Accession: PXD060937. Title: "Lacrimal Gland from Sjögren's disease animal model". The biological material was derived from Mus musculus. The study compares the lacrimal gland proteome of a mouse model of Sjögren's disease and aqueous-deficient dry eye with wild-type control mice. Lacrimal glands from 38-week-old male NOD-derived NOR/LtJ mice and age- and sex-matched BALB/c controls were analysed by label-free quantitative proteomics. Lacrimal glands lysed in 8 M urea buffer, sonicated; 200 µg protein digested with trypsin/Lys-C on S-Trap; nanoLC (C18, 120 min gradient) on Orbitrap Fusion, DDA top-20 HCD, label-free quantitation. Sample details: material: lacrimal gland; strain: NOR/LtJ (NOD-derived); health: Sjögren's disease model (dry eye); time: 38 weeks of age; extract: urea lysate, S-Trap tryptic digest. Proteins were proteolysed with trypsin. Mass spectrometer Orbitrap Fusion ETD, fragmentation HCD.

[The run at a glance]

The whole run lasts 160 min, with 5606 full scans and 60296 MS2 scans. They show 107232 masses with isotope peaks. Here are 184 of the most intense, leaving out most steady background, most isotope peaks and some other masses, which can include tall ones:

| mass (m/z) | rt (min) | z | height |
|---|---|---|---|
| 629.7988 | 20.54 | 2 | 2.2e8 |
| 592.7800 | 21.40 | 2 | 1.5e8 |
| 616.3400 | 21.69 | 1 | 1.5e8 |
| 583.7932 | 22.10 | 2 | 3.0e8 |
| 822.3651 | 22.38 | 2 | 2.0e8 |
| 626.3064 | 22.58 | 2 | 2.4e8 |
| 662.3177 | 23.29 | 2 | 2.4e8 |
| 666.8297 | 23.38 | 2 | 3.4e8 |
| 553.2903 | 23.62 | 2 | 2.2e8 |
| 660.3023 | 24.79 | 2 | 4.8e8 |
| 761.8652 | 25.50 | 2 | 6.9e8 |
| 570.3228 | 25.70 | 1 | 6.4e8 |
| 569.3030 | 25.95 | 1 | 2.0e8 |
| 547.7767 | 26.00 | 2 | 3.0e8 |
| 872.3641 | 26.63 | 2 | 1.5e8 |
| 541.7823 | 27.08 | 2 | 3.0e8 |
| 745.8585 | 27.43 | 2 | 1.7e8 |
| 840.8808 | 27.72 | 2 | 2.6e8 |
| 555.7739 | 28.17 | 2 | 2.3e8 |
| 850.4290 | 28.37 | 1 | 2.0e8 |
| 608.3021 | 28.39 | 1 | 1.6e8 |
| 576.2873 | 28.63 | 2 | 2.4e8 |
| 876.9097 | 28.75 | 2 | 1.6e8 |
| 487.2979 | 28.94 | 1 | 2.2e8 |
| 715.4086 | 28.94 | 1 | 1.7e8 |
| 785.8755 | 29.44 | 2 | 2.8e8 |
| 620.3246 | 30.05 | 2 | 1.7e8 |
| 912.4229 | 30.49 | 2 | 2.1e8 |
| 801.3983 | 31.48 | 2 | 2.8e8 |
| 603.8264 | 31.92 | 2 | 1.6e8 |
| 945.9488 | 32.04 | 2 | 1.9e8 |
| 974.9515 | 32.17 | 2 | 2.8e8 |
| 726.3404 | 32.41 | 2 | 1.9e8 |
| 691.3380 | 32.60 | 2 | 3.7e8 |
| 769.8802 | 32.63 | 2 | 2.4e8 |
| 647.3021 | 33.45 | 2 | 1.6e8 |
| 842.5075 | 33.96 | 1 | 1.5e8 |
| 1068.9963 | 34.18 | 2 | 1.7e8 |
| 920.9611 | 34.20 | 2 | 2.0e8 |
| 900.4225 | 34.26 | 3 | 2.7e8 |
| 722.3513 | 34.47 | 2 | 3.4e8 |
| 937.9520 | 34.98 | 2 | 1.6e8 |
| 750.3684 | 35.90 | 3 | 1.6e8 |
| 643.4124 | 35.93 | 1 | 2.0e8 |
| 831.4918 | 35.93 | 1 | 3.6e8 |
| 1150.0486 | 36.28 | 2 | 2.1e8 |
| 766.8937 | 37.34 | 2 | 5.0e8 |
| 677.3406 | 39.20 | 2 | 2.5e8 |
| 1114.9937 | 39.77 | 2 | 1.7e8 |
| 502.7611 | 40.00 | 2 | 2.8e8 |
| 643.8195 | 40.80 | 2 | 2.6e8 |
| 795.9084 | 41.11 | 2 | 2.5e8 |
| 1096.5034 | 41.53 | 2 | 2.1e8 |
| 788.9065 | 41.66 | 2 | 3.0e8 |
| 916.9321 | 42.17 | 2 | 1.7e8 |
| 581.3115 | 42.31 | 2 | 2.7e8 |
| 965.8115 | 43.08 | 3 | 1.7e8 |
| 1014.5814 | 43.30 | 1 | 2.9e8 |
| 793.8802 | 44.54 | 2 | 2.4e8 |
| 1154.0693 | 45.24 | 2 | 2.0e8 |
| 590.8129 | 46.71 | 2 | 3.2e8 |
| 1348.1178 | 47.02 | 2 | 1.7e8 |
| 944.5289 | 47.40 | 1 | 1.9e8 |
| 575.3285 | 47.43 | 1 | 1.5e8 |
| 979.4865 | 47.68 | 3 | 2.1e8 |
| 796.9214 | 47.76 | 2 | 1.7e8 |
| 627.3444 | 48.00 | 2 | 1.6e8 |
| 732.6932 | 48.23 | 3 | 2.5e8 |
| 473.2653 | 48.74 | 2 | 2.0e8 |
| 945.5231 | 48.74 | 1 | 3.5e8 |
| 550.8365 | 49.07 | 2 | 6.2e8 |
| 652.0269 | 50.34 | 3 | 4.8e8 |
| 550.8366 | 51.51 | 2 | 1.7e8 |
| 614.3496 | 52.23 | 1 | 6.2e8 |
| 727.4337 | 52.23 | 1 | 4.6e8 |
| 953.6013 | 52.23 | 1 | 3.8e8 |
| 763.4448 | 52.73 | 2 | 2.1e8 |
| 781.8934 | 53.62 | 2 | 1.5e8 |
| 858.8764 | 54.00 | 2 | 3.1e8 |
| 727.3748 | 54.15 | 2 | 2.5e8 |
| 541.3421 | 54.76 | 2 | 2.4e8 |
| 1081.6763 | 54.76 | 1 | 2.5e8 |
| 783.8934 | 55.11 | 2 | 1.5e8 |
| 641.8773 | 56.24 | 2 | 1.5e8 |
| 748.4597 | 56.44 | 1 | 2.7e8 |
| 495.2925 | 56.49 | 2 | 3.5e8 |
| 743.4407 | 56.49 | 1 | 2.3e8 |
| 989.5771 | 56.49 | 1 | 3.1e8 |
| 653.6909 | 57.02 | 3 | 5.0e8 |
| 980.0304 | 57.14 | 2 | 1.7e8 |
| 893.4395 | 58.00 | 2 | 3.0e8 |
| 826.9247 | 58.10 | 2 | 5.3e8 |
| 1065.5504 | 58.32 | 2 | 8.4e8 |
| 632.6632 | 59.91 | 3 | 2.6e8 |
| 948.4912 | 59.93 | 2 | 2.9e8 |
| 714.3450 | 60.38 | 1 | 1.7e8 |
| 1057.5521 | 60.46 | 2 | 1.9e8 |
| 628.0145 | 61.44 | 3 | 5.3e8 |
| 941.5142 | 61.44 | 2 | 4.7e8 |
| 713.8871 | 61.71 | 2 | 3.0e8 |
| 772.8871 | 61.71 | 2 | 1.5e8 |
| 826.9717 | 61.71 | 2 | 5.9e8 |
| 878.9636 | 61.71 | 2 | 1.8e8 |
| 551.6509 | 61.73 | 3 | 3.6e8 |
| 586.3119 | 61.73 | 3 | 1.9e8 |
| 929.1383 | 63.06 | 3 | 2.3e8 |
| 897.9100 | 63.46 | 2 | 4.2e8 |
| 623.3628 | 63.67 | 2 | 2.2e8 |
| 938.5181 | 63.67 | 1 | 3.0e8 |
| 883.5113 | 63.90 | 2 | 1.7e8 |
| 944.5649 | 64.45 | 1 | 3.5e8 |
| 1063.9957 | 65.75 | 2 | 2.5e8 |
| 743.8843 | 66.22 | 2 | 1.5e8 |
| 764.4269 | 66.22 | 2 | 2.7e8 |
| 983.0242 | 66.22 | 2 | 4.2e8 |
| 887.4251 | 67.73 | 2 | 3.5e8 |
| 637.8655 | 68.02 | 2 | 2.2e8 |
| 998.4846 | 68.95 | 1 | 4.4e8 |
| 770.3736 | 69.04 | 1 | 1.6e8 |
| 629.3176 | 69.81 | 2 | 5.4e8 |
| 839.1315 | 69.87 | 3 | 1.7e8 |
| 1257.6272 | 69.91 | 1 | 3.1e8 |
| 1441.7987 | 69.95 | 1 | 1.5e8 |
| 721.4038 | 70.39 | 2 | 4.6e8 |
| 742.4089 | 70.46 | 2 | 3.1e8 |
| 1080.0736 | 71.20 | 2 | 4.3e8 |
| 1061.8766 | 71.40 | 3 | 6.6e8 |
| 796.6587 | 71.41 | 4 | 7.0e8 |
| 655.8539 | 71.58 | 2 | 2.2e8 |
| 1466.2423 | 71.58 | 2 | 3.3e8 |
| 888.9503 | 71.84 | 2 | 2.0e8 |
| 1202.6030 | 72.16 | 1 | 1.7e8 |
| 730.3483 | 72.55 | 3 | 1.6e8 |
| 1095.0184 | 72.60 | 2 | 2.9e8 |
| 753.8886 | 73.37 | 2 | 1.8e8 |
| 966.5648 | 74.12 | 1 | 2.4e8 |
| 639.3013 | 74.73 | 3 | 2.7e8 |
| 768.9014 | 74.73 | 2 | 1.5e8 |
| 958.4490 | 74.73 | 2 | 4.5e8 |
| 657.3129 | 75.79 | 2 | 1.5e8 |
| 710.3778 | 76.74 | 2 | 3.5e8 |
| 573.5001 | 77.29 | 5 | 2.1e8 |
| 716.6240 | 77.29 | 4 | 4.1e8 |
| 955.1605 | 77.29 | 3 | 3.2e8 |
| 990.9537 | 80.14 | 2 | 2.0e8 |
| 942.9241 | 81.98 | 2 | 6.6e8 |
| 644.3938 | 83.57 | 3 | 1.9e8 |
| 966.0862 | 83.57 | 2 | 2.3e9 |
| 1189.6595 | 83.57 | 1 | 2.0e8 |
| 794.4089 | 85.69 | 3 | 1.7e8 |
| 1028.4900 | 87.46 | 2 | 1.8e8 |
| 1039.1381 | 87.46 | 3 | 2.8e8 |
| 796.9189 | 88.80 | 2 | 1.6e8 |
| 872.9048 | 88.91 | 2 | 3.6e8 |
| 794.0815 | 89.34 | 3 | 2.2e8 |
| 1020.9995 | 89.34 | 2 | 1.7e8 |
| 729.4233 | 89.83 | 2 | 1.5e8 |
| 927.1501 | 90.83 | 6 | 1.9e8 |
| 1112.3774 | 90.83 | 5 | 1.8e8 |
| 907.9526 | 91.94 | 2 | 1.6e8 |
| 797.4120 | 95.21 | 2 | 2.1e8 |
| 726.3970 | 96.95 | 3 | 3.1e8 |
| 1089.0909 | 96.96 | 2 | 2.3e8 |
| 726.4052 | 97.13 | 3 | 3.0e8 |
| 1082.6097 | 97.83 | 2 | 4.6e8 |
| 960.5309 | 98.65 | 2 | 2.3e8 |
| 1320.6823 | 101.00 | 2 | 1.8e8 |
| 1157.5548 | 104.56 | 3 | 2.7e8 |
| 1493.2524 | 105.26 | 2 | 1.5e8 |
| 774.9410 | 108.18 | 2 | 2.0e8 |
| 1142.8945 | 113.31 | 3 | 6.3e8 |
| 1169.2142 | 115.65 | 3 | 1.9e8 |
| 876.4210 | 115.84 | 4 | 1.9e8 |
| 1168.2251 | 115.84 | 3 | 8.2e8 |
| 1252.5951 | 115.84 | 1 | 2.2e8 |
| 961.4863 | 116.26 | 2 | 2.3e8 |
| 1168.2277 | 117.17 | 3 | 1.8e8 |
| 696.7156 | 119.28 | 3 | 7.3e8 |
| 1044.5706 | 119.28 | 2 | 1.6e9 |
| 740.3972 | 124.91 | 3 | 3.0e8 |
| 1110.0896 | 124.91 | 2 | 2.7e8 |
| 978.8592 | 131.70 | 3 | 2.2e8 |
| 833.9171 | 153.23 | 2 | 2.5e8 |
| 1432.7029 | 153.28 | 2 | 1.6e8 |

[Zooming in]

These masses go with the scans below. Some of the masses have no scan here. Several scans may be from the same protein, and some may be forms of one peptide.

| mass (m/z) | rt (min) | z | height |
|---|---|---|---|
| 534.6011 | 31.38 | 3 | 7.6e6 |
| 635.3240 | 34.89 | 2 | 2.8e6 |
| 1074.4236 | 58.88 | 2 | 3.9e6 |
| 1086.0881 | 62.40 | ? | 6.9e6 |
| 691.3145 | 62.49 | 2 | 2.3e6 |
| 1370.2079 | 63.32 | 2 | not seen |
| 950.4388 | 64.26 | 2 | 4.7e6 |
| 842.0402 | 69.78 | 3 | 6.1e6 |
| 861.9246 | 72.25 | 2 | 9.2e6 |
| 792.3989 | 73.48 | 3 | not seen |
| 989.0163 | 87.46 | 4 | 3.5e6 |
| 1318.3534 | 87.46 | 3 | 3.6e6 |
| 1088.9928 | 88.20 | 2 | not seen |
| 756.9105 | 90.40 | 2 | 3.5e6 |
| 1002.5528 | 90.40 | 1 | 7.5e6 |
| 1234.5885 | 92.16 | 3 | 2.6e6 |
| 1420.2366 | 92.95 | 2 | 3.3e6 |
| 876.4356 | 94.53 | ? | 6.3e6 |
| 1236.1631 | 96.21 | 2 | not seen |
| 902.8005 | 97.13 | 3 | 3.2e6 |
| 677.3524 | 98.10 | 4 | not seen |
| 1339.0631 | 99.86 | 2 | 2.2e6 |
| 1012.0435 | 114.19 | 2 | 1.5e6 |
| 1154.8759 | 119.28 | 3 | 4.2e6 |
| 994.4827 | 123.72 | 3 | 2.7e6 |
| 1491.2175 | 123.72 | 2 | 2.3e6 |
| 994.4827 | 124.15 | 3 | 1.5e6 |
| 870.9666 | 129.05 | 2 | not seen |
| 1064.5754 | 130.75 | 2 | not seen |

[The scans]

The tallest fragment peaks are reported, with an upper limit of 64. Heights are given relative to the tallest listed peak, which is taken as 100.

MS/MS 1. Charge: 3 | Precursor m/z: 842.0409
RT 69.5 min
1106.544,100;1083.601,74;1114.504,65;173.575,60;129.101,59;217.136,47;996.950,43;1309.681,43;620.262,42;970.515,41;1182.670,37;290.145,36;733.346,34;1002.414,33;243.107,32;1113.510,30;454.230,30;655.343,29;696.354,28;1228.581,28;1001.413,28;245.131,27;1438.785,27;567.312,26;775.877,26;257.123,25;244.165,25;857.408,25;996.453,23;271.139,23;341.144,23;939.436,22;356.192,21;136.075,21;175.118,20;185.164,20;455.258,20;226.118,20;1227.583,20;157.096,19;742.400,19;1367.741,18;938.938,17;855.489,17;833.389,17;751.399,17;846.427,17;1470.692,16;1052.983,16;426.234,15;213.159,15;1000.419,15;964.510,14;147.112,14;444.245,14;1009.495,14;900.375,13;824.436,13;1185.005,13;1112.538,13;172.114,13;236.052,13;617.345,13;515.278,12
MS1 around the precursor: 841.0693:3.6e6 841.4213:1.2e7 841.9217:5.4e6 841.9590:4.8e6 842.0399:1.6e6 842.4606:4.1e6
Best match: GVNC(+45.99)IDYYSGGDKPYLISGADDR
Estimated confidence: secure
From: Coatomer subunit beta' (Copb2, O55029)
Peak identities:
a2+	129.101
immonium Y	136.075
b2+	157.096
y1+	175.118
b3+	271.139
y2+	290.145
y6+	620.262
y7+	733.346
y15++	775.877
y8+	846.427
y16++	857.408
y17++	938.938
y17++ iso1	939.436
b18++	996.453
b18++ iso1	996.950
y9+	1009.495
y19++	1052.983
y10+	1106.544
Likely co-fragmented peptide: MIAGQVLDINLAAEPK, charge 2, m/z 841.96; its peaks: y1+ 147.112, y2+ 244.165, b2+ 245.131, y4+ 444.245, y5+ 515.278, y8+ 855.489, y9+ 970.515, y10+ 1083.601, y11+ 1182.670, y13+ 1367.741, y14+ 1438.785

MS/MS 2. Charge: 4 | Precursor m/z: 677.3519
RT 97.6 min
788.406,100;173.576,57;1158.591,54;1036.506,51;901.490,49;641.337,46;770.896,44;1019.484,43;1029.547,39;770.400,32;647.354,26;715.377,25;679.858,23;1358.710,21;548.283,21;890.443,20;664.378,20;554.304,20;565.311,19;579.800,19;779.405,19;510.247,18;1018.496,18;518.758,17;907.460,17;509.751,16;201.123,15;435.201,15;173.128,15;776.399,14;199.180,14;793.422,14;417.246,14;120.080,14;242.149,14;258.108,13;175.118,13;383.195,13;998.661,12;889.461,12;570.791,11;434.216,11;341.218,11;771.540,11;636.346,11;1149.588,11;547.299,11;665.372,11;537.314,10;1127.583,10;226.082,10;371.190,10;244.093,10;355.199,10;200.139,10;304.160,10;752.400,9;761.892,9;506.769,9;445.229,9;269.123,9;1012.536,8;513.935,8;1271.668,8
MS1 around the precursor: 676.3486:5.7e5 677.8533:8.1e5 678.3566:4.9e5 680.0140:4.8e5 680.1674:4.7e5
Best match: QSVHLVENEIQASIEQIFSHLER
Estimated confidence: secure
From: Golgi SNAP receptor complex member 2 (Gosr2, O35166)
Peak identities:
immonium F	120.080
internal SI-CO	173.128
y1+	175.118
internal SI	201.123
internal EN-H2O	226.082
internal IQ	242.149
internal EN	244.093
internal EQ	258.108
y2+	304.160
internal EIQ	371.190
y3+	417.246
b4-H2O+	434.216
b4-NH3+	435.201
b8-H2O++	445.229
y8-NH3++	506.769
b9-H2O++	509.751
b9-NH3++	510.247
b9++	518.758
a5+	537.314
b5-H2O+	547.299
b5-NH3+	548.283
y4+	554.304
b5+	565.311
y9-H2O++	570.791
y9++	579.800
y10++	636.346
y5+	641.337
b6-NH3+	647.354
b6+	664.378
y11++	679.858
y12++	715.377
y19+++	752.400
y6-H2O+	770.400
y13-NH3++	770.896
b7-NH3+	776.399
y13++	779.405
y6+	788.406
b7+	793.422
b8-H2O+	889.461
b8-NH3+	890.443
y7+	901.490
b8+	907.460
b9-H2O+	1018.496
b9-NH3+	1019.484
y8+	1029.547
b9+	1036.506
b10+	1149.588
y9+	1158.591
y10+	1271.668
y11+	1358.710

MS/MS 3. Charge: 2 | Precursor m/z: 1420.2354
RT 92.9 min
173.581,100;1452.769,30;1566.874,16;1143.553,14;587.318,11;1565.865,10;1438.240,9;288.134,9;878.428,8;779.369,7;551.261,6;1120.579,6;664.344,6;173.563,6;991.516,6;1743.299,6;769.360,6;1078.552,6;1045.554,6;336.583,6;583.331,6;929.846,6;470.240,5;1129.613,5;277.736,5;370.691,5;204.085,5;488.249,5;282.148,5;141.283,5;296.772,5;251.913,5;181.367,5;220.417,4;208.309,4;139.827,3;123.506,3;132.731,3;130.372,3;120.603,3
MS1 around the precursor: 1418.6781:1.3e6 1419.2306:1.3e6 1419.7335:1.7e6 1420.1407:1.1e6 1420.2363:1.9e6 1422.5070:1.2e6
Best match: TWVTLSDEQTILPLVDEALQHTTTK
Estimated confidence: probable
From: Laminin subunit alpha-2 (Lama2, Q60675)
Peak identities:
b2+	288.134
b4-H2O+	470.240
b4+	488.249
b5-H2O+	583.331
y5+	587.318
y10+	1143.553
y13+	1452.769
y14+	1565.865
y14+ iso1	1566.874

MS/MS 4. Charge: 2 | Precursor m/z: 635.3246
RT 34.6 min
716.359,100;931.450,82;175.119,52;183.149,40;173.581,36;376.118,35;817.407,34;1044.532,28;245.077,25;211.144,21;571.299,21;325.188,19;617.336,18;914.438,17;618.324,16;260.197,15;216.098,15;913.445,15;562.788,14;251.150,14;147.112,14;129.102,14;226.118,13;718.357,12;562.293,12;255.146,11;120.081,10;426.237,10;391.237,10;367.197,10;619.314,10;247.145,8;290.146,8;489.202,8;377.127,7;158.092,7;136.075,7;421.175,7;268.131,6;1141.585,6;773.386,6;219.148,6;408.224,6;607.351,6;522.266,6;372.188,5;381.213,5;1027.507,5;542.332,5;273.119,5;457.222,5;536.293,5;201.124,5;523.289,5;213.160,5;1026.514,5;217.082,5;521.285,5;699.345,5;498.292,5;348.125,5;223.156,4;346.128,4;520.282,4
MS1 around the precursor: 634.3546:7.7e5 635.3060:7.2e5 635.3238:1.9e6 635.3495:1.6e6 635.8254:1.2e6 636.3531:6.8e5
Best match: GAPLNTPVTEDR
Estimated confidence: secure
From: Electron transfer flavoprotein-ubiquinone oxidoreductase, mitochondrial (Etfdh, Q921G7)
Peak identities:
y1-NH3+	158.092
y1+	175.119
internal PL-CO	183.149
internal VT	201.124
internal PL	211.144
internal NT	216.098
internal ED-CO	217.082
b3+	226.118
internal ED	245.077
y2-NH3+	273.119
y2+	290.146
internal PLN	325.188
internal TED	346.128
internal PLNT	426.237
y8-H2O++	457.222
internal PLNTP	523.289
y10-H2O++	562.293
y10-NH3++	562.788
y10++	571.299
y6+	716.359
y7+	817.407
y8-H2O+	913.445
y8+	931.450
y9-H2O+	1026.514
y9-NH3+	1027.507
y9+	1044.532
y10+	1141.585

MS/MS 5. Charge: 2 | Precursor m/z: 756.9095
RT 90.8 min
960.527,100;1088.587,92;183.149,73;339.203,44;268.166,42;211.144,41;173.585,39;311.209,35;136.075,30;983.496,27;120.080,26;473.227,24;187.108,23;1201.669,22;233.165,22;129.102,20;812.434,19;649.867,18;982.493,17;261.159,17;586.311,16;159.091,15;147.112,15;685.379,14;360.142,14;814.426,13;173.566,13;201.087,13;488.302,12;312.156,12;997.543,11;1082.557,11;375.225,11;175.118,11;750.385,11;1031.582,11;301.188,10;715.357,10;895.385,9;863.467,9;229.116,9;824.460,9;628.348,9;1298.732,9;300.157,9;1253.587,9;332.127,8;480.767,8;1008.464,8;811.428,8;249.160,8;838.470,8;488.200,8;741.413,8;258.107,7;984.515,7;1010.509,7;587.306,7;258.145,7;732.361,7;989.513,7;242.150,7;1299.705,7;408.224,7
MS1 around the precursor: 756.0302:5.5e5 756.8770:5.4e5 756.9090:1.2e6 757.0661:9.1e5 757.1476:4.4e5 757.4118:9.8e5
Best match: DVPLGAPLC(+45.99)IIVEK
Estimated confidence: secure
From: Dihydrolipoyllysine-residue acetyltransferase component of pyruvate dehydrogenase complex, mitochondrial (Dlat, Q8BMF4)
Peak identities:
y1-H2O+	129.102
y1+	147.112
a2+	187.108
internal LGA	242.150
y2-H2O+	258.145
internal PLG	268.166
b3+	312.156
internal PLGA	339.203
internal PLC(+45.99)	360.142
y3+	375.225
internal PLC(+45.99)I	473.227
y8++	480.767
y4+	488.302
internal PLC(+45.99)II	586.311
y12++	649.867
internal PLC(+45.99)IIV	685.379
y6+	750.385
y7+	863.467
y8+	960.527
y9+	1031.582
y10+	1088.587
y11+	1201.669
y12+	1298.732

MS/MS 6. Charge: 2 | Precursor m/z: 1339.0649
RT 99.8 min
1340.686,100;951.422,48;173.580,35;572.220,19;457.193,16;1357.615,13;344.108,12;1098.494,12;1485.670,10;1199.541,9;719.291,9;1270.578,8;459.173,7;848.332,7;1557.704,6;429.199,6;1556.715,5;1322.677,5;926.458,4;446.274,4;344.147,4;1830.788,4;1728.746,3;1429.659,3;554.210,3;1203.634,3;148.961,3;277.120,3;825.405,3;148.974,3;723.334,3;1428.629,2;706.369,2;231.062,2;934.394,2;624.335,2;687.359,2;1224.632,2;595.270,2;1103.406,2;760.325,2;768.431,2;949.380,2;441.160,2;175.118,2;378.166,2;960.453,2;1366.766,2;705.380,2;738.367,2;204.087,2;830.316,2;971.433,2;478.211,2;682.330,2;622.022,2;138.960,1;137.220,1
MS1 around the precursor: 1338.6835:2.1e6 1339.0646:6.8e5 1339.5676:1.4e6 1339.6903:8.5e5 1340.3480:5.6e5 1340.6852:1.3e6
Best match: (+42.01)-ADDLDFETGDAGASATFPMQC(+45.99)SALR
Estimated confidence: secure
From: Eukaryotic translation initiation factor 5A-1 (Eif5a, P63242)
Peak identities:
y1+	175.118
internal DD	231.062
internal FE	277.120
b3+	344.108
internal DDL	344.147
internal FET	378.166
a4+	429.199
y4+	446.274
b4+	457.193
internal DDLD	459.173
b5-H2O+	554.210
b5+	572.220
y5+	595.270
b6+	719.291
y6+	723.334
b7-H2O+	830.316
b7+	848.332
y8-NH3+	934.394
b8+	949.380
y8+	951.422
y9+	1098.494
b10-H2O+	1103.406
y10+	1199.541
y11+	1270.578
y12+	1357.615
y13+	1428.629
y14+	1485.670
y15+	1556.715
y17+	1728.746

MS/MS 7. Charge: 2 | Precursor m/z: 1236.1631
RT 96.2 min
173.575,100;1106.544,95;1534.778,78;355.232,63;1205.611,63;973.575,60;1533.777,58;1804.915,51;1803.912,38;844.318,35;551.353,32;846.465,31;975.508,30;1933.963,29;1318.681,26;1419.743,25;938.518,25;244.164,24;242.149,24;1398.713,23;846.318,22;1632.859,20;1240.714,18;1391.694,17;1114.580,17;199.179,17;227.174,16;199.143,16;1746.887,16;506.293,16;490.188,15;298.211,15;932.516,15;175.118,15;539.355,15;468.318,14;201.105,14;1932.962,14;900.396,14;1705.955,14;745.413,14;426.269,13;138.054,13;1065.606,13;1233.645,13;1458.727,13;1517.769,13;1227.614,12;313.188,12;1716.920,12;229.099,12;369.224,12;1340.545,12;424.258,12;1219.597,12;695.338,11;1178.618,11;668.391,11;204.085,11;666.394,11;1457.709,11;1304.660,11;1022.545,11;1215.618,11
Best match: LIQLAEGNVNTLVMETNELLTR
Estimated confidence: secure
From: Laminin subunit alpha-2 (Lama2, Q60675)
Peak identities:
y1+	175.118
a2+	199.179
b2+	227.174
internal IQ	242.149
internal QLA	313.188
b3+	355.232
internal IQLA	426.269
b4+	468.318
b5+	539.355
b6+	668.391
y6+	745.413
y7+	846.465
b9+	938.518
y8+	975.508
y9+	1106.544
y20-NH3++	1114.580
y10+	1205.611
y11+	1318.681
y12+	1419.743
y13+	1533.777
y13+ iso1	1534.778
y14+	1632.859
y15+	1746.887
y16+	1803.912
y16+ iso1	1804.915
y17+	1932.962
y17+ iso1	1933.963

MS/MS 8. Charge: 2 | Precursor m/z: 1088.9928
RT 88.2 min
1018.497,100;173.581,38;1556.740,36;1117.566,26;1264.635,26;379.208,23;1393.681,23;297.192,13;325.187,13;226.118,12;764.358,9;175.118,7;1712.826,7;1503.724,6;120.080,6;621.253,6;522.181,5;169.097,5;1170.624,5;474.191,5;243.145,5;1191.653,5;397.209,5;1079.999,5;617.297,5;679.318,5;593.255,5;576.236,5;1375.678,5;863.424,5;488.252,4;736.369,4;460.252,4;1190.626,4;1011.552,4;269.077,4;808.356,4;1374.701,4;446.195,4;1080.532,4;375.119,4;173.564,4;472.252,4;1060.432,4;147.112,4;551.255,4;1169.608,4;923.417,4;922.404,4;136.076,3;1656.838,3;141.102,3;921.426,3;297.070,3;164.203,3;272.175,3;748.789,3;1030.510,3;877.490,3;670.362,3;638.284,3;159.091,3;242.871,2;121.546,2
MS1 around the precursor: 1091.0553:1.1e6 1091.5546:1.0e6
Best match: FC(+45.99)PAGVYEFVPLEQGDGFR
Estimated confidence: secure
From: Electron transfer flavoprotein-ubiquinone oxidoreductase, mitochondrial (Etfdh, Q921G7)
Peak identities:
immonium F	120.080
immonium Y	136.076
internal PA-CO	141.102
internal PA	169.097
y1+	175.118
internal PAG	226.118
a2+	269.077
b2+	297.070
internal PAGV	325.187
internal C(+45.99)PAG	375.119
y3+	379.208
internal PAGVY	488.252
b5+	522.181
y5+	551.255
a6+	593.255
internal PAGVYE	617.297
b6+	621.253
y6+	679.318
y7+	808.356
y8+	921.426
y9+	1018.497
b9+	1060.432
prec-H2O++	1079.999
y10+	1117.566
y11+	1264.635
y12-H2O+	1375.678
y12+	1393.681
y13+	1556.740
y15+	1712.826

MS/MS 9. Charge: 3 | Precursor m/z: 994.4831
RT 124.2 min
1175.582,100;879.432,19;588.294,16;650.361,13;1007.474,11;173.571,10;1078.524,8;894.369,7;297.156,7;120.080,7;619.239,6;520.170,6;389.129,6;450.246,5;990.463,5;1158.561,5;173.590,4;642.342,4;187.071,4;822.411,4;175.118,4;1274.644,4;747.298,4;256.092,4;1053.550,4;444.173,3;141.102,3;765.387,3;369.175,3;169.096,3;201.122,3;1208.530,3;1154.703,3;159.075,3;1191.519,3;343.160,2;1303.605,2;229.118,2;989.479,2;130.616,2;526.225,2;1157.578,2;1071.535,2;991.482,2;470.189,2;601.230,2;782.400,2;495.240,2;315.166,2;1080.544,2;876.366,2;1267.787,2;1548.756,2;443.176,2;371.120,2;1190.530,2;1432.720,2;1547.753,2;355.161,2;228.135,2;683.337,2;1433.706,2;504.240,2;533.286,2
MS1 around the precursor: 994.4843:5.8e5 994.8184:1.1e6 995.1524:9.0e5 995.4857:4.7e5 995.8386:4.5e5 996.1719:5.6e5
Best match: DASDMVQFINSILDGTVPAQGGDSIFQR
Estimated confidence: secure
From: Protein disulfide-isomerase TMX3 (Tmx3, Q8BXZ1)
Peak identities:
immonium F	120.080
internal PA-CO	141.102
a2+	159.075
internal PA	169.096
y1+	175.118
b2+	187.071
internal SI	201.122
internal VQ	228.135
internal LD	229.118
b3-H2O+	256.092
internal PAQ	297.156
internal INS	315.166
b4-H2O+	371.120
b4+	389.129
y3+	450.246
y9-H2O++	495.240
b5+	520.170
internal PAQGGD	526.225
y11++	588.294
b6-H2O+	601.230
b6+	619.239
y5+	650.361
b7+	747.298
y6+	765.387
y7+	822.411
b8-H2O+	876.366
y8+	879.432
b8+	894.369
y9-H2O+	989.479
y9-NH3+	990.463
y10+	1078.524
y11-H2O+	1157.578
y11-NH3+	1158.561
y11+	1175.582
b11+	1208.530
y12+	1274.644
b12-H2O+	1303.605
y14+	1432.720
y27++	1433.706
y15+	1547.753
y15+ iso1	1548.756

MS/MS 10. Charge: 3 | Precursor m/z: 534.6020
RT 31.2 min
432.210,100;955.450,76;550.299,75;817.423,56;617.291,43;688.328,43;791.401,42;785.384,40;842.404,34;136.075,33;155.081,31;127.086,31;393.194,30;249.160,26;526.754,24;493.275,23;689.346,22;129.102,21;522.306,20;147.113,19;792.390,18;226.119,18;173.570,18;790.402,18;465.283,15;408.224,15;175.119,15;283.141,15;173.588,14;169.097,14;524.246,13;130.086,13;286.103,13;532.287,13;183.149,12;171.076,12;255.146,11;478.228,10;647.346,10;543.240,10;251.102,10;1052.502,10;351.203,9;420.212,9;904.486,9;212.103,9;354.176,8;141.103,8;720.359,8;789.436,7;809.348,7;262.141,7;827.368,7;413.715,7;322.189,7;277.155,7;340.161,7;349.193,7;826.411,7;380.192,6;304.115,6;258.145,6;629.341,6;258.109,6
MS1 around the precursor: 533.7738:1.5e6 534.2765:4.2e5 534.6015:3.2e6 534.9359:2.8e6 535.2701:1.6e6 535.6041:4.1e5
Best match: KYSGGVAEYRASEGK
Estimated confidence: probable
From: GMP reductase 2 (Gmpr2, Q99L27)
Peak identities:
y1-H2O+	129.102
y1-NH3+	130.086
immonium Y	136.075
y1+	147.113
a3+	351.203
y4+	420.212
b9++	478.228
y6-H2O+	629.341
y6+	647.346
b8+	792.390
b9+	955.450

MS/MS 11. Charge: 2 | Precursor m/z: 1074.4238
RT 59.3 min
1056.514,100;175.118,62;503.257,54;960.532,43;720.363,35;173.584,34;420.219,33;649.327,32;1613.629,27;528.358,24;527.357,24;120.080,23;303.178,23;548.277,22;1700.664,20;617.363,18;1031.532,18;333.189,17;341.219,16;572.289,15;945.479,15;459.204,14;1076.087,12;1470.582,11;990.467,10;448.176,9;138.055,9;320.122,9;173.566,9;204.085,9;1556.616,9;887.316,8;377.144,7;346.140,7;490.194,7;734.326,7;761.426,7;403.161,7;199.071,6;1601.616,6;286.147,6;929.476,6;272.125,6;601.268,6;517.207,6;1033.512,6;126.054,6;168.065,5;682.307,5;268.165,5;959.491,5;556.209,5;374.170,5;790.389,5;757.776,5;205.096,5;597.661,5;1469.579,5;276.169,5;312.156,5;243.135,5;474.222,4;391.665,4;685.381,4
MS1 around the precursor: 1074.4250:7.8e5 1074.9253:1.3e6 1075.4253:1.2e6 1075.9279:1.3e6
Best match: unknown

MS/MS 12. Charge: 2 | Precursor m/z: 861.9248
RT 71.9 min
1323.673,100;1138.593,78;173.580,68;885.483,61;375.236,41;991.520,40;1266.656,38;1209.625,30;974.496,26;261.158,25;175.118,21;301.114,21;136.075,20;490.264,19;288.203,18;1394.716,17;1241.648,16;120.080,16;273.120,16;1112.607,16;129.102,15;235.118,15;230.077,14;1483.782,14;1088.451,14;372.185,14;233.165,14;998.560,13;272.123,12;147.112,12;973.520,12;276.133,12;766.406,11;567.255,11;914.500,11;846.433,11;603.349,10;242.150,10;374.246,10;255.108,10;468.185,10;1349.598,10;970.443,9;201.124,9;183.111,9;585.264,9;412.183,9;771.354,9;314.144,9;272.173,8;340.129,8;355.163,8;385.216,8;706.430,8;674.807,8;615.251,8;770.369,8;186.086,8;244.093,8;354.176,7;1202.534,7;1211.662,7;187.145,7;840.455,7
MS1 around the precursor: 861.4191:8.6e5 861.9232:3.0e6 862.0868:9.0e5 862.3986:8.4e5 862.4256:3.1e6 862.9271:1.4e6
Best match: VGDGAGGAFQPYLDSLR
Estimated confidence: secure
From: Signal recognition particle receptor subunit beta (Srprb, P47758)
Peak identities:
immonium F	120.080
a2+	129.102
immonium Y	136.075
y1+	175.118
internal SL-H2O	183.111
internal GAG	186.086
internal SL	201.124
internal GDG	230.077
internal DGA	244.093
b3+	272.123
internal FQ	276.133
y2+	288.203
internal GDGA	301.114
y3+	375.236
y4+	490.264
b8-H2O+	567.255
b8+	585.264
y5+	603.349
y6+	766.406
y7-NH3+	846.433
y8-H2O+	973.520
y8-NH3+	974.496
y8+	991.520
y9+	1138.593
y10+	1209.625
y11+	1266.656
y12+	1323.673
y13+	1394.716

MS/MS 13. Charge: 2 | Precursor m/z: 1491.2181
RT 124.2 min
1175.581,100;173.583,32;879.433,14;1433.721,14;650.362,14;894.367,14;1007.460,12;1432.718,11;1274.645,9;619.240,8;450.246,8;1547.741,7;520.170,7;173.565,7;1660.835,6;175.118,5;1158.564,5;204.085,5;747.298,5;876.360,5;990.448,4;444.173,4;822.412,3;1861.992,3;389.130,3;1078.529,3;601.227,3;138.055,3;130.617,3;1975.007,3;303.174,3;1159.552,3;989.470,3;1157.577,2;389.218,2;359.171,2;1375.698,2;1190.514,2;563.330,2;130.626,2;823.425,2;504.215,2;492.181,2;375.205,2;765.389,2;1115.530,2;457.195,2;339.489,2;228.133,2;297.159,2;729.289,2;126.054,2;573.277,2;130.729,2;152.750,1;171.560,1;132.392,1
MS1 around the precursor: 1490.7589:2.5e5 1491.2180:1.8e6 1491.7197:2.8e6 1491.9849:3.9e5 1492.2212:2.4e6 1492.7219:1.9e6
The same neutral mass as scan 9, in a different charge state and at about the same time. Shared peaks include that scan's y6+, y7+, y8+, y10+, y11+, y12+, y14+ and y15+.
Best match: DASDMVQFINSILDGTVPAQGGDSIFQR
Estimated confidence: secure
From: Protein disulfide-isomerase TMX3 (Tmx3, Q8BXZ1)
Peak identities:
y1+	175.118
internal VQ	228.133
y2+	303.174
internal VQF	375.205
b4+	389.130
internal QFI	389.218
y3+	450.246
b5+	520.170
y4+	563.330
b6-H2O+	601.227
b6+	619.240
y5+	650.362
b7-H2O+	729.289
b7+	747.298
y6+	765.389
y7+	822.412
b8-H2O+	876.360
y8+	879.433
b8+	894.367
b9+	1007.460
y10+	1078.529
y11-H2O+	1157.577
y11-NH3+	1158.564
y11+	1175.581
b11-H2O+	1190.514
y12+	1274.645
y13+	1375.698
y14+	1432.718
y14+ iso1	1433.721
y15+	1547.741
y16+	1660.835

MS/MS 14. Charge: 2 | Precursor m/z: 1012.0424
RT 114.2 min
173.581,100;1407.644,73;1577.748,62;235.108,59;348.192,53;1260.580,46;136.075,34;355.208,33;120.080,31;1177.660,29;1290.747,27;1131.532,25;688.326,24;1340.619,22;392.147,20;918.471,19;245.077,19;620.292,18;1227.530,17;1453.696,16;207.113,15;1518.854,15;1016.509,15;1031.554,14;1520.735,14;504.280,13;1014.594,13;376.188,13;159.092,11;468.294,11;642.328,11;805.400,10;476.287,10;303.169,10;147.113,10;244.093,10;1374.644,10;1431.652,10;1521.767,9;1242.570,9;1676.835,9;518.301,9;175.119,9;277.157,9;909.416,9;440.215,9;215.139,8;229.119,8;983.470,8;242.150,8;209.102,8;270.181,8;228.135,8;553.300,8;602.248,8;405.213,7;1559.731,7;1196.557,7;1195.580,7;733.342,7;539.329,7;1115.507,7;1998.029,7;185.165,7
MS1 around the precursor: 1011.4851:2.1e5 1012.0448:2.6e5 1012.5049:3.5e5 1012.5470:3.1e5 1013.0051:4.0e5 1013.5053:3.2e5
Best match: EDFLDILYDIHYILIK
Estimated confidence: secure
From: Laminin subunit alpha-2 (Lama2, Q60675)
Peak identities:
immonium F	120.080
immonium Y	136.075
y1+	147.113
b2+	245.077
b3+	392.147
b5-H2O+	602.248
b6+	733.342
y8+	1014.594
y9+	1177.660
y10+	1290.747
b11+	1374.644
y12+	1518.854

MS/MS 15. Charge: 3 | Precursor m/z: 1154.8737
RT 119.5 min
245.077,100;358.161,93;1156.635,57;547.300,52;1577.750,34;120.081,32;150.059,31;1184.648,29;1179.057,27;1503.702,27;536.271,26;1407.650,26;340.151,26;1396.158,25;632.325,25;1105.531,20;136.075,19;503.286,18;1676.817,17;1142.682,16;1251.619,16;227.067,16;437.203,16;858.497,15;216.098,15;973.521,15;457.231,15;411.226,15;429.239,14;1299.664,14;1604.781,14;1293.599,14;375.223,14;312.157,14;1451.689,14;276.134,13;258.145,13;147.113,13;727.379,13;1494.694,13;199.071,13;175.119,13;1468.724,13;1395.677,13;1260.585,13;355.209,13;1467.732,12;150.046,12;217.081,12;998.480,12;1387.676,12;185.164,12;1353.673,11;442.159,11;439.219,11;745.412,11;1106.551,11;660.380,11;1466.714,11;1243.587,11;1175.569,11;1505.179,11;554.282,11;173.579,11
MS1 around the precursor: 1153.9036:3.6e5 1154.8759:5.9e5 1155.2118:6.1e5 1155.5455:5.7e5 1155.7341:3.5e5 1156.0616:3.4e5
Best match: EDLVSQGFTEFTIEDFHN(+0.98)TFMDLIEQVEK
Estimated confidence: uncertain
From: Ubiquitin thioesterase OTUB1 (Otub1, Q7TQI3), if the peptide is right
Peak identities:
immonium F	120.081
y1+	147.113
internal SQ	216.098
a2+	217.081
b2-H2O+	227.067
b2+	245.077
y2-H2O+	258.145
b3-H2O+	340.151
b3+	358.161
y3+	375.223
a4+	429.239
b4-H2O+	439.219
b4+	457.231
y4+	503.286
y5+	632.325
y6+	745.412
y7+	858.497
y8+	973.521
y18++	1105.531
y19++	1179.057
y20++	1243.587
y10+	1251.619
y23++	1396.158
b24-NH3++	1407.650
y24-NH3++	1451.689
y12+	1467.732
y12+ iso1	1468.724
y25-H2O++	1494.694
y25++	1503.702
y13+	1604.781

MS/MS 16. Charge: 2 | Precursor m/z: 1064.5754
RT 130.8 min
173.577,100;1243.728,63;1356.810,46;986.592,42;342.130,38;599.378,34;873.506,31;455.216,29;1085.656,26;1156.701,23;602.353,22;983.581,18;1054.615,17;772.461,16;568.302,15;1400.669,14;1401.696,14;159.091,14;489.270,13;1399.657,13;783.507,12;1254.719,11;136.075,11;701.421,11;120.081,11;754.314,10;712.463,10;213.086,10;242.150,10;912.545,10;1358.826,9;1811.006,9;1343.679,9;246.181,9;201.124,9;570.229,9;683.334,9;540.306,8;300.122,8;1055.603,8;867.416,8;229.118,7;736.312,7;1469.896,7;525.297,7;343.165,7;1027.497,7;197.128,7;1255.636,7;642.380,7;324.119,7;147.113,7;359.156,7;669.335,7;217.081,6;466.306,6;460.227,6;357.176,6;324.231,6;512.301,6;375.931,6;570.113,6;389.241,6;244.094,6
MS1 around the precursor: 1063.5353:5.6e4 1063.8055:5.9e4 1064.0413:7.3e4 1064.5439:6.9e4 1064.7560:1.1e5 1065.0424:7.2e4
Best match: DTTPDELLSAVLTAVLQDVK
Estimated confidence: secure
From: 3-ketoacyl-CoA thiolase B, peroxisomal (Acaa1b, Q8VCH0)
Peak identities:
y1+	147.113
b2+	217.081
y2+	246.181
b3-H2O+	300.122
internal PDE-H2O	324.119
internal PDE	342.130
internal LQD	357.176
internal PDEL	455.216
y4+	489.270
internal PDELL	568.302
y5+	602.353
y6+	701.421
y7+	772.461
b8-H2O+	867.416
y8+	873.506
y9+	986.592
y10+	1085.656
y11+	1156.701
y12+	1243.728
b12+	1255.636
y13+	1356.810
y14+	1469.896
y17+	1811.006

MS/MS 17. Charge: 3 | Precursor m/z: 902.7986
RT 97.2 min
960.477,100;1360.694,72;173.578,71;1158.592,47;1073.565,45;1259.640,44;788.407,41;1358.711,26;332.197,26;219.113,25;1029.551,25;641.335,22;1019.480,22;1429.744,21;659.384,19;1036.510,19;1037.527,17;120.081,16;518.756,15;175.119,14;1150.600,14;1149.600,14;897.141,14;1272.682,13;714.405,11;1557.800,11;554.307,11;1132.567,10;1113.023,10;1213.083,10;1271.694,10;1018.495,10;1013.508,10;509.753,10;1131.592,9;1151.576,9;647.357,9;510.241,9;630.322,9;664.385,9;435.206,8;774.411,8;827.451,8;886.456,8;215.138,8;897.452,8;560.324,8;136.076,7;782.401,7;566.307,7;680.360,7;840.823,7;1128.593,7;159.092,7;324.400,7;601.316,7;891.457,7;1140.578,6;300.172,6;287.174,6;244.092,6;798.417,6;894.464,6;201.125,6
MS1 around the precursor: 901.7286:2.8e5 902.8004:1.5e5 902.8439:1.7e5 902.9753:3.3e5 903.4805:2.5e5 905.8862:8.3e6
The same neutral mass as scan 2, at another charge and at about the same time. Recurring here: scan 2's y1+, y4+, y5+, y6+, y8+, y9+, y10+ and y11+.
Best match: QSVHLVENEIQASIEQIFSHLER
Estimated confidence: secure
From: Golgi SNAP receptor complex member 2 (Gosr2, O35166)
Peak identities:
immonium F	120.081
y1+	175.119
internal SI	201.125
internal EN	244.092
a3+	287.174
b4-NH3+	435.206
b9-H2O++	509.753
b9-NH3++	510.241
b9++	518.756
y4+	554.307
b11-H2O++	630.322
y5+	641.335
b6-NH3+	647.357
b6+	664.385
y6+	788.407
y15-H2O++	891.457
b16-H2O++	894.464
prec-NH3+++	897.141
y17-NH3++	1013.508
b9-H2O+	1018.495
b9-NH3+	1019.480
y8+	1029.551
b9+	1036.510
b10-H2O+	1131.592
b10-NH3+	1132.567
y9-H2O+	1140.578
b10+	1149.600
b10+ iso1	1150.600
y9+	1158.592
b11-H2O+	1259.640
y10+	1271.694
y11+	1358.711
y12+	1429.744
y13+	1557.800

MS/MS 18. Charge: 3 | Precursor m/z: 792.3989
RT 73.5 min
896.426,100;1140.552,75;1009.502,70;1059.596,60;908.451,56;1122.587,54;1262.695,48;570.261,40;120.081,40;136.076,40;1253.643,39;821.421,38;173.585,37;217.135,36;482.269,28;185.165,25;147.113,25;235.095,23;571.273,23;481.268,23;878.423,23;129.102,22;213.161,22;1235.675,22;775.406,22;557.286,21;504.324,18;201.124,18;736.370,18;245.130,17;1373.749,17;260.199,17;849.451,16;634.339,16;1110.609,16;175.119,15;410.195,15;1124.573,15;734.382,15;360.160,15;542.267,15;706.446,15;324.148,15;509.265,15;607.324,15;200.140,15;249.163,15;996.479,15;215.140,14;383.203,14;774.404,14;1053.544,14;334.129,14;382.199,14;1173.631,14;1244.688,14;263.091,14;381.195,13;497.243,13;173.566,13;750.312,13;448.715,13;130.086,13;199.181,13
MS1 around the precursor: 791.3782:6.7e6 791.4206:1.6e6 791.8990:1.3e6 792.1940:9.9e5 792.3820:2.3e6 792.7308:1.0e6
Best match: C(+45.99)IAVHPTQPFILTSSDDMLIK
Estimated confidence: secure
From: Coatomer subunit beta' (Copb2, O55029)
Peak identities:
immonium F	120.081
y1-NH3+	130.086
y1+	147.113
internal LT	215.140
internal PF-CO	217.135
a2+	235.095
internal PF	245.130
y2+	260.199
b2+	263.091
b3+	334.129
b8++	448.715
b9++	497.243
y4+	504.324
a5+	542.267
b5+	570.261
y6+	734.382
y7+	821.421
b8-H2O+	878.423
b8+	896.426
y8+	908.451
y9+	1009.502
y10+	1122.587
b10+	1140.552
y11+	1235.675
b11+	1253.643

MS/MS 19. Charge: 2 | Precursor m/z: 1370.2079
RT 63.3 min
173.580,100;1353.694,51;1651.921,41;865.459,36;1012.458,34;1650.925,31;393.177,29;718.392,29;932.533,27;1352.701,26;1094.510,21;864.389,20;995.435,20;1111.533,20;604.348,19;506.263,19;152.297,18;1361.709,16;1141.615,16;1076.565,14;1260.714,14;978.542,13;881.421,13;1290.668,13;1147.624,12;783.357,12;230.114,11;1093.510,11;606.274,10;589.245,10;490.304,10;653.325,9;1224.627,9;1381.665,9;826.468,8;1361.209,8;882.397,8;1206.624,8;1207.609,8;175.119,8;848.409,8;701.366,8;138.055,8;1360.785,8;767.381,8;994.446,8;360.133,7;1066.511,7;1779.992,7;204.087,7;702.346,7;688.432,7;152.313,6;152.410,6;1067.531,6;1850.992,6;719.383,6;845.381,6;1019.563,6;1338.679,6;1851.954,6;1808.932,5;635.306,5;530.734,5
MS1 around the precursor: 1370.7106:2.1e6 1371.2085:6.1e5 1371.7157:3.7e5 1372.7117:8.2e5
Best match: ISEISMEVAEPGHVLAGSPPAHLIER
Estimated confidence: probable
From: Laminin subunit alpha-2 (Lama2, Q60675)
Peak identities:
y1+	175.119
y8+	932.533
y9+	1019.563
y10+	1076.565
y11+	1147.624
y12+	1260.714
prec-H2O++	1361.209
prec-NH3++	1361.709
y16+	1650.925
y16+ iso1	1651.921
y18+	1850.992

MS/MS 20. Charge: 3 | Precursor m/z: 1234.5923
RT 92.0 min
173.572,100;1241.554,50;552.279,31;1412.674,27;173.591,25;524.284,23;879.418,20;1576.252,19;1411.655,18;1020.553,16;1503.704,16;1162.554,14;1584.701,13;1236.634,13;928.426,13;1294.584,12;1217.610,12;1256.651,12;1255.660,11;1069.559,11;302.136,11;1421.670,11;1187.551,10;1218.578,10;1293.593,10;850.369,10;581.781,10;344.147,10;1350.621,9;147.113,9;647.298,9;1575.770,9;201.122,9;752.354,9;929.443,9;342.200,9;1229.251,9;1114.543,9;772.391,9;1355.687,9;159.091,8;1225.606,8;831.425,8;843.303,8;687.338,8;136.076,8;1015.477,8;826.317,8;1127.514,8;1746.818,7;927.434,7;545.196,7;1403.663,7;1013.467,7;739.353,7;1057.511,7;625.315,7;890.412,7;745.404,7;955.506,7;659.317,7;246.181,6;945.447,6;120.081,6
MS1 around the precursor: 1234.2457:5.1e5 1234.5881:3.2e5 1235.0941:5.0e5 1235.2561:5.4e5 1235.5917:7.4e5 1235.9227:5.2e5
Best match: SVDLHPTEPWMLASLYNGSVC(+45.99)VWNHETQTLVK picked at isotope +1
Estimated confidence: probable
From: Coatomer subunit beta' (Copb2, O55029)
Peak identities:
immonium Y	136.076
y1+	147.113
immonium W	159.091
y2+	246.181
b3+	302.136
a5+	524.284
b5+	552.279
b10++	581.781
b11++	647.298
b13++	739.353
y12++	752.354
b8+	879.418
y8+	955.506
y9+	1069.559
b10+	1162.554
y10+	1255.660
b11+	1293.593
y24++	1411.655
y12+	1503.704
y15+	1746.818

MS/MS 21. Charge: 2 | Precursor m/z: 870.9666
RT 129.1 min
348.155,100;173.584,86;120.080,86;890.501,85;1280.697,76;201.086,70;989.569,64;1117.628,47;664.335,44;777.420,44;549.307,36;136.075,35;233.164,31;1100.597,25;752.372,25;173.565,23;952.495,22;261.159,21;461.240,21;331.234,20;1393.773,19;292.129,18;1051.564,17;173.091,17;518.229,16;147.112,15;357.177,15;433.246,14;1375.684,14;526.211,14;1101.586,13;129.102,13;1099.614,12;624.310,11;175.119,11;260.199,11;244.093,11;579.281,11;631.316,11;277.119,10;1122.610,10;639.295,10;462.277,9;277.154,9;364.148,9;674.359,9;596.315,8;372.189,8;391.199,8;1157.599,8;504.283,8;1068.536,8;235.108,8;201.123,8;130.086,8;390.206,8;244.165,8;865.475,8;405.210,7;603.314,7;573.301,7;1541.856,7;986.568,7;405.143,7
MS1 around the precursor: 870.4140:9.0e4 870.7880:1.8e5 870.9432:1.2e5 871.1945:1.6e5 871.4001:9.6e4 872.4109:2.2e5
Best match: AEFLYQVLIDSMALK
Estimated confidence: secure
From: Signal recognition particle receptor subunit beta (Srprb, P47758)
Peak identities:
immonium F	120.080
y1-H2O+	129.102
y1-NH3+	130.086
immonium Y	136.075
y1+	147.112
a2+	173.091
b2+	201.086
internal FL-CO	233.164
y2+	260.199
internal FL	261.159
internal EF	277.119
internal LY	277.154
internal YQ	292.129
y3+	331.234
b3+	348.155
internal EFL-H2O	372.189
internal EFL	390.206
internal YQV	391.199
internal DSMA	405.143
internal LYQ	405.210
a4+	433.246
b4+	461.240
y4+	462.277
internal LYQV	504.283
y5+	549.307
b5+	624.310
y6+	664.335
b6+	752.372
y7+	777.420
y8+	890.501
y9+	989.569
y10-H2O+	1099.614
y10-NH3+	1100.597
y10+	1117.628
y11+	1280.697
y12+	1393.773

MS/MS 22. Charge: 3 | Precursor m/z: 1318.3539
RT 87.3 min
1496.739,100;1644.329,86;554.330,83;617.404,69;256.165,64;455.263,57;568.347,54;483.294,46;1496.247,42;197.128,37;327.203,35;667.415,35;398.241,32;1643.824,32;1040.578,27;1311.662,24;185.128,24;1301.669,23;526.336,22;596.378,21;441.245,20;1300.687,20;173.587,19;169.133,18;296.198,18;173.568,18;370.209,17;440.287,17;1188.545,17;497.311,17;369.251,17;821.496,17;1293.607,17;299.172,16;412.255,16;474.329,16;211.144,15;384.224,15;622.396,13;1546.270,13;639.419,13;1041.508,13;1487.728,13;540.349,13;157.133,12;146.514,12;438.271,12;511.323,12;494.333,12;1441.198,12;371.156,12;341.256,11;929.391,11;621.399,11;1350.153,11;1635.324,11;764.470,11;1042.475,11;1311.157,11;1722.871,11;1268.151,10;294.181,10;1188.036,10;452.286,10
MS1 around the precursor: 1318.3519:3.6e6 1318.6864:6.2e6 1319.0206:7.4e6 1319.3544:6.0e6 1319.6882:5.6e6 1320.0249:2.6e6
Best match: AIAIAAGVPVVPGTDSPISSLHEAHEFSNTYGFPIIFK
Estimated confidence: probable
From: a variant or close relative of Pyruvate carboxylase, mitochondrial (Pc, Q05920)
Peak identities:
a2+	157.133
b2+	185.128
b3+	256.165
y2+	294.181
internal VPV	296.198
internal AAGV	299.172
internal AIAA	327.203
a4+	341.256
b4+	369.251
internal PGTD	371.156
b5+	440.287
b6+	511.323
a7+	540.349
b7+	568.347
y5+	617.404
a8+	639.419
b8+	667.415
b9+	764.470
y7+	821.496
y23++	1311.157
y23++ iso1	1311.662
y27-NH3++	1487.728
y27++	1496.247
y27++ iso1	1496.739
y30-NH3++	1635.324
y30++	1643.824
y30++ iso1	1644.329

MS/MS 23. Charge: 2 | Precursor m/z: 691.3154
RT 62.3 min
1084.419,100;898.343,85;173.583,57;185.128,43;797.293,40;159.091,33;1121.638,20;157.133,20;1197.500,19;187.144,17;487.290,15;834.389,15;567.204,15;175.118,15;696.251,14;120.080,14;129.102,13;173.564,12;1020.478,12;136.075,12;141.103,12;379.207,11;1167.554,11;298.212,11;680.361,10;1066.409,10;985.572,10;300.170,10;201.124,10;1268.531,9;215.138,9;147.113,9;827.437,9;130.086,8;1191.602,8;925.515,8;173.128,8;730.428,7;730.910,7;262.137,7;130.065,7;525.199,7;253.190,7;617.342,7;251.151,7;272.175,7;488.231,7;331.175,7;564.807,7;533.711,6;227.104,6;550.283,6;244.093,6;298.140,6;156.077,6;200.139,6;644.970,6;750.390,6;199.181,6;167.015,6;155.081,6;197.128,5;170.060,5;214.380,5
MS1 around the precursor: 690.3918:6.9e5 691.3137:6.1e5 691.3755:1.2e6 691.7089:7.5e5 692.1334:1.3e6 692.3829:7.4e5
Best match: IAIWTTEC(+45.99)ENR
Estimated confidence: secure
From: Eukaryotic translation initiation factor 4E (Eif4e, P63073)
Peak identities:
a2+	157.133
immonium W	159.091
y1+	175.118
b2+	185.128
internal EN	244.093
internal IW-CO	272.175
b3+	298.212
internal IW	300.170
y8-H2O++	533.711
y4+	567.204
y5+	696.251
y6+	797.293
y7+	898.343
y8-H2O+	1066.409
y8+	1084.419
y9+	1197.500
y10+	1268.531

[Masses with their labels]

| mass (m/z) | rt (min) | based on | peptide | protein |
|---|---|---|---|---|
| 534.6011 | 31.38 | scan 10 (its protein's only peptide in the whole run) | KYSGGVAEYRASEGK | Gmpr2 (rests on one peptide) |
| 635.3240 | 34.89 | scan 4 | GAPLNTPVTEDR | Etfdh |
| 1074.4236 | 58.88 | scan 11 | no label | - |
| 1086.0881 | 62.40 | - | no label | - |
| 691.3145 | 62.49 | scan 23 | IAIWTTEC(+45.99)ENR | Eif4e |
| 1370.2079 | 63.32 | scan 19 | ISEISMEVAEPGHVLAGSPPAHLIER | Lama2 |
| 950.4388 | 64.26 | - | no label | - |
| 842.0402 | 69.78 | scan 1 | GVNC(+45.99)IDYYSGGDKPYLISGADDR | Copb2 |
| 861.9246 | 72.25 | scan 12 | VGDGAGGAFQPYLDSLR | Srprb |
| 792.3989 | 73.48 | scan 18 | C(+45.99)IAVHPTQPFILTSSDDMLIK | Copb2 |
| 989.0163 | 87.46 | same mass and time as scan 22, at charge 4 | AIAIAAGVPVVPGTDSPISSLHEAHEFSNTYGFPIIFK | a variant or close relative of Pc |
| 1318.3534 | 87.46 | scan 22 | AIAIAAGVPVVPGTDSPISSLHEAHEFSNTYGFPIIFK | a variant or close relative of Pc |
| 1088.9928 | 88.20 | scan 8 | FC(+45.99)PAGVYEFVPLEQGDGFR | Etfdh |
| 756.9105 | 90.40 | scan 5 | DVPLGAPLC(+45.99)IIVEK | Dlat |
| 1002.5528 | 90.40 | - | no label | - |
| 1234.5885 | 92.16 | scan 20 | SVDLHPTEPWMLASLYNGSVC(+45.99)VWNHETQTLVK picked at isotope +1 | Copb2 |
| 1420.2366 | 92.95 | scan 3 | TWVTLSDEQTILPLVDEALQHTTTK | Lama2 |
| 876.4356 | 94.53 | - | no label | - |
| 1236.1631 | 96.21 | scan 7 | LIQLAEGNVNTLVMETNELLTR | Lama2 |
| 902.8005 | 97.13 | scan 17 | QSVHLVENEIQASIEQIFSHLER | Gosr2 |
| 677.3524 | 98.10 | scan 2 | QSVHLVENEIQASIEQIFSHLER | Gosr2 |
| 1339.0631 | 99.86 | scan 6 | (+42.01)-ADDLDFETGDAGASATFPMQC(+45.99)SALR | Eif5a |
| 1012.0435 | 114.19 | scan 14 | EDFLDILYDIHYILIK | Lama2 |
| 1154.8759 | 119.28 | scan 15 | EDLVSQGFTEFTIEDFHN(+0.98)TFMDLIEQVEK (uncertain) | Otub1, if the peptide is right |
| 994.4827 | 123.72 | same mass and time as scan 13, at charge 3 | DASDMVQFINSILDGTVPAQGGDSIFQR | Tmx3 |
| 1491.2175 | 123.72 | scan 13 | DASDMVQFINSILDGTVPAQGGDSIFQR | Tmx3 |
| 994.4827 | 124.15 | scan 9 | DASDMVQFINSILDGTVPAQGGDSIFQR | Tmx3 |
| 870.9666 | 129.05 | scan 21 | AEFLYQVLIDSMALK | Srprb |
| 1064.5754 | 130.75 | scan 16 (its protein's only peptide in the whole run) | DTTPDELLSAVLTAVLQDVK | Acaa1b (rests on one peptide) |

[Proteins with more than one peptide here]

- Scans 1, 18 and 20: 3 peptides of Coatomer subunit beta' (Copb2, O55029). These scans cover residues 20-51, 104-124 and 187-209 of its 905 residues.
- Scans 3, 7, 14 and 19: 4 peptides of Laminin subunit alpha-2 (Lama2, Q60675). These scans cover residues 1180-1204, 1323-1338, 1350-1375 and 1628-1649 of its 3118 residues.
- Scans 4 and 8: 2 peptides of Electron transfer flavoprotein-ubiquinone oxidoreductase, mitochondrial (Etfdh, Q921G7). These scans cover residues 134-145 and 559-577 of its 616 residues.
- Scans 12 and 21: 2 peptides of Signal recognition particle receptor subunit beta (Srprb, P47758). These scans cover residues 9-25 and 154-168 of its 269 residues.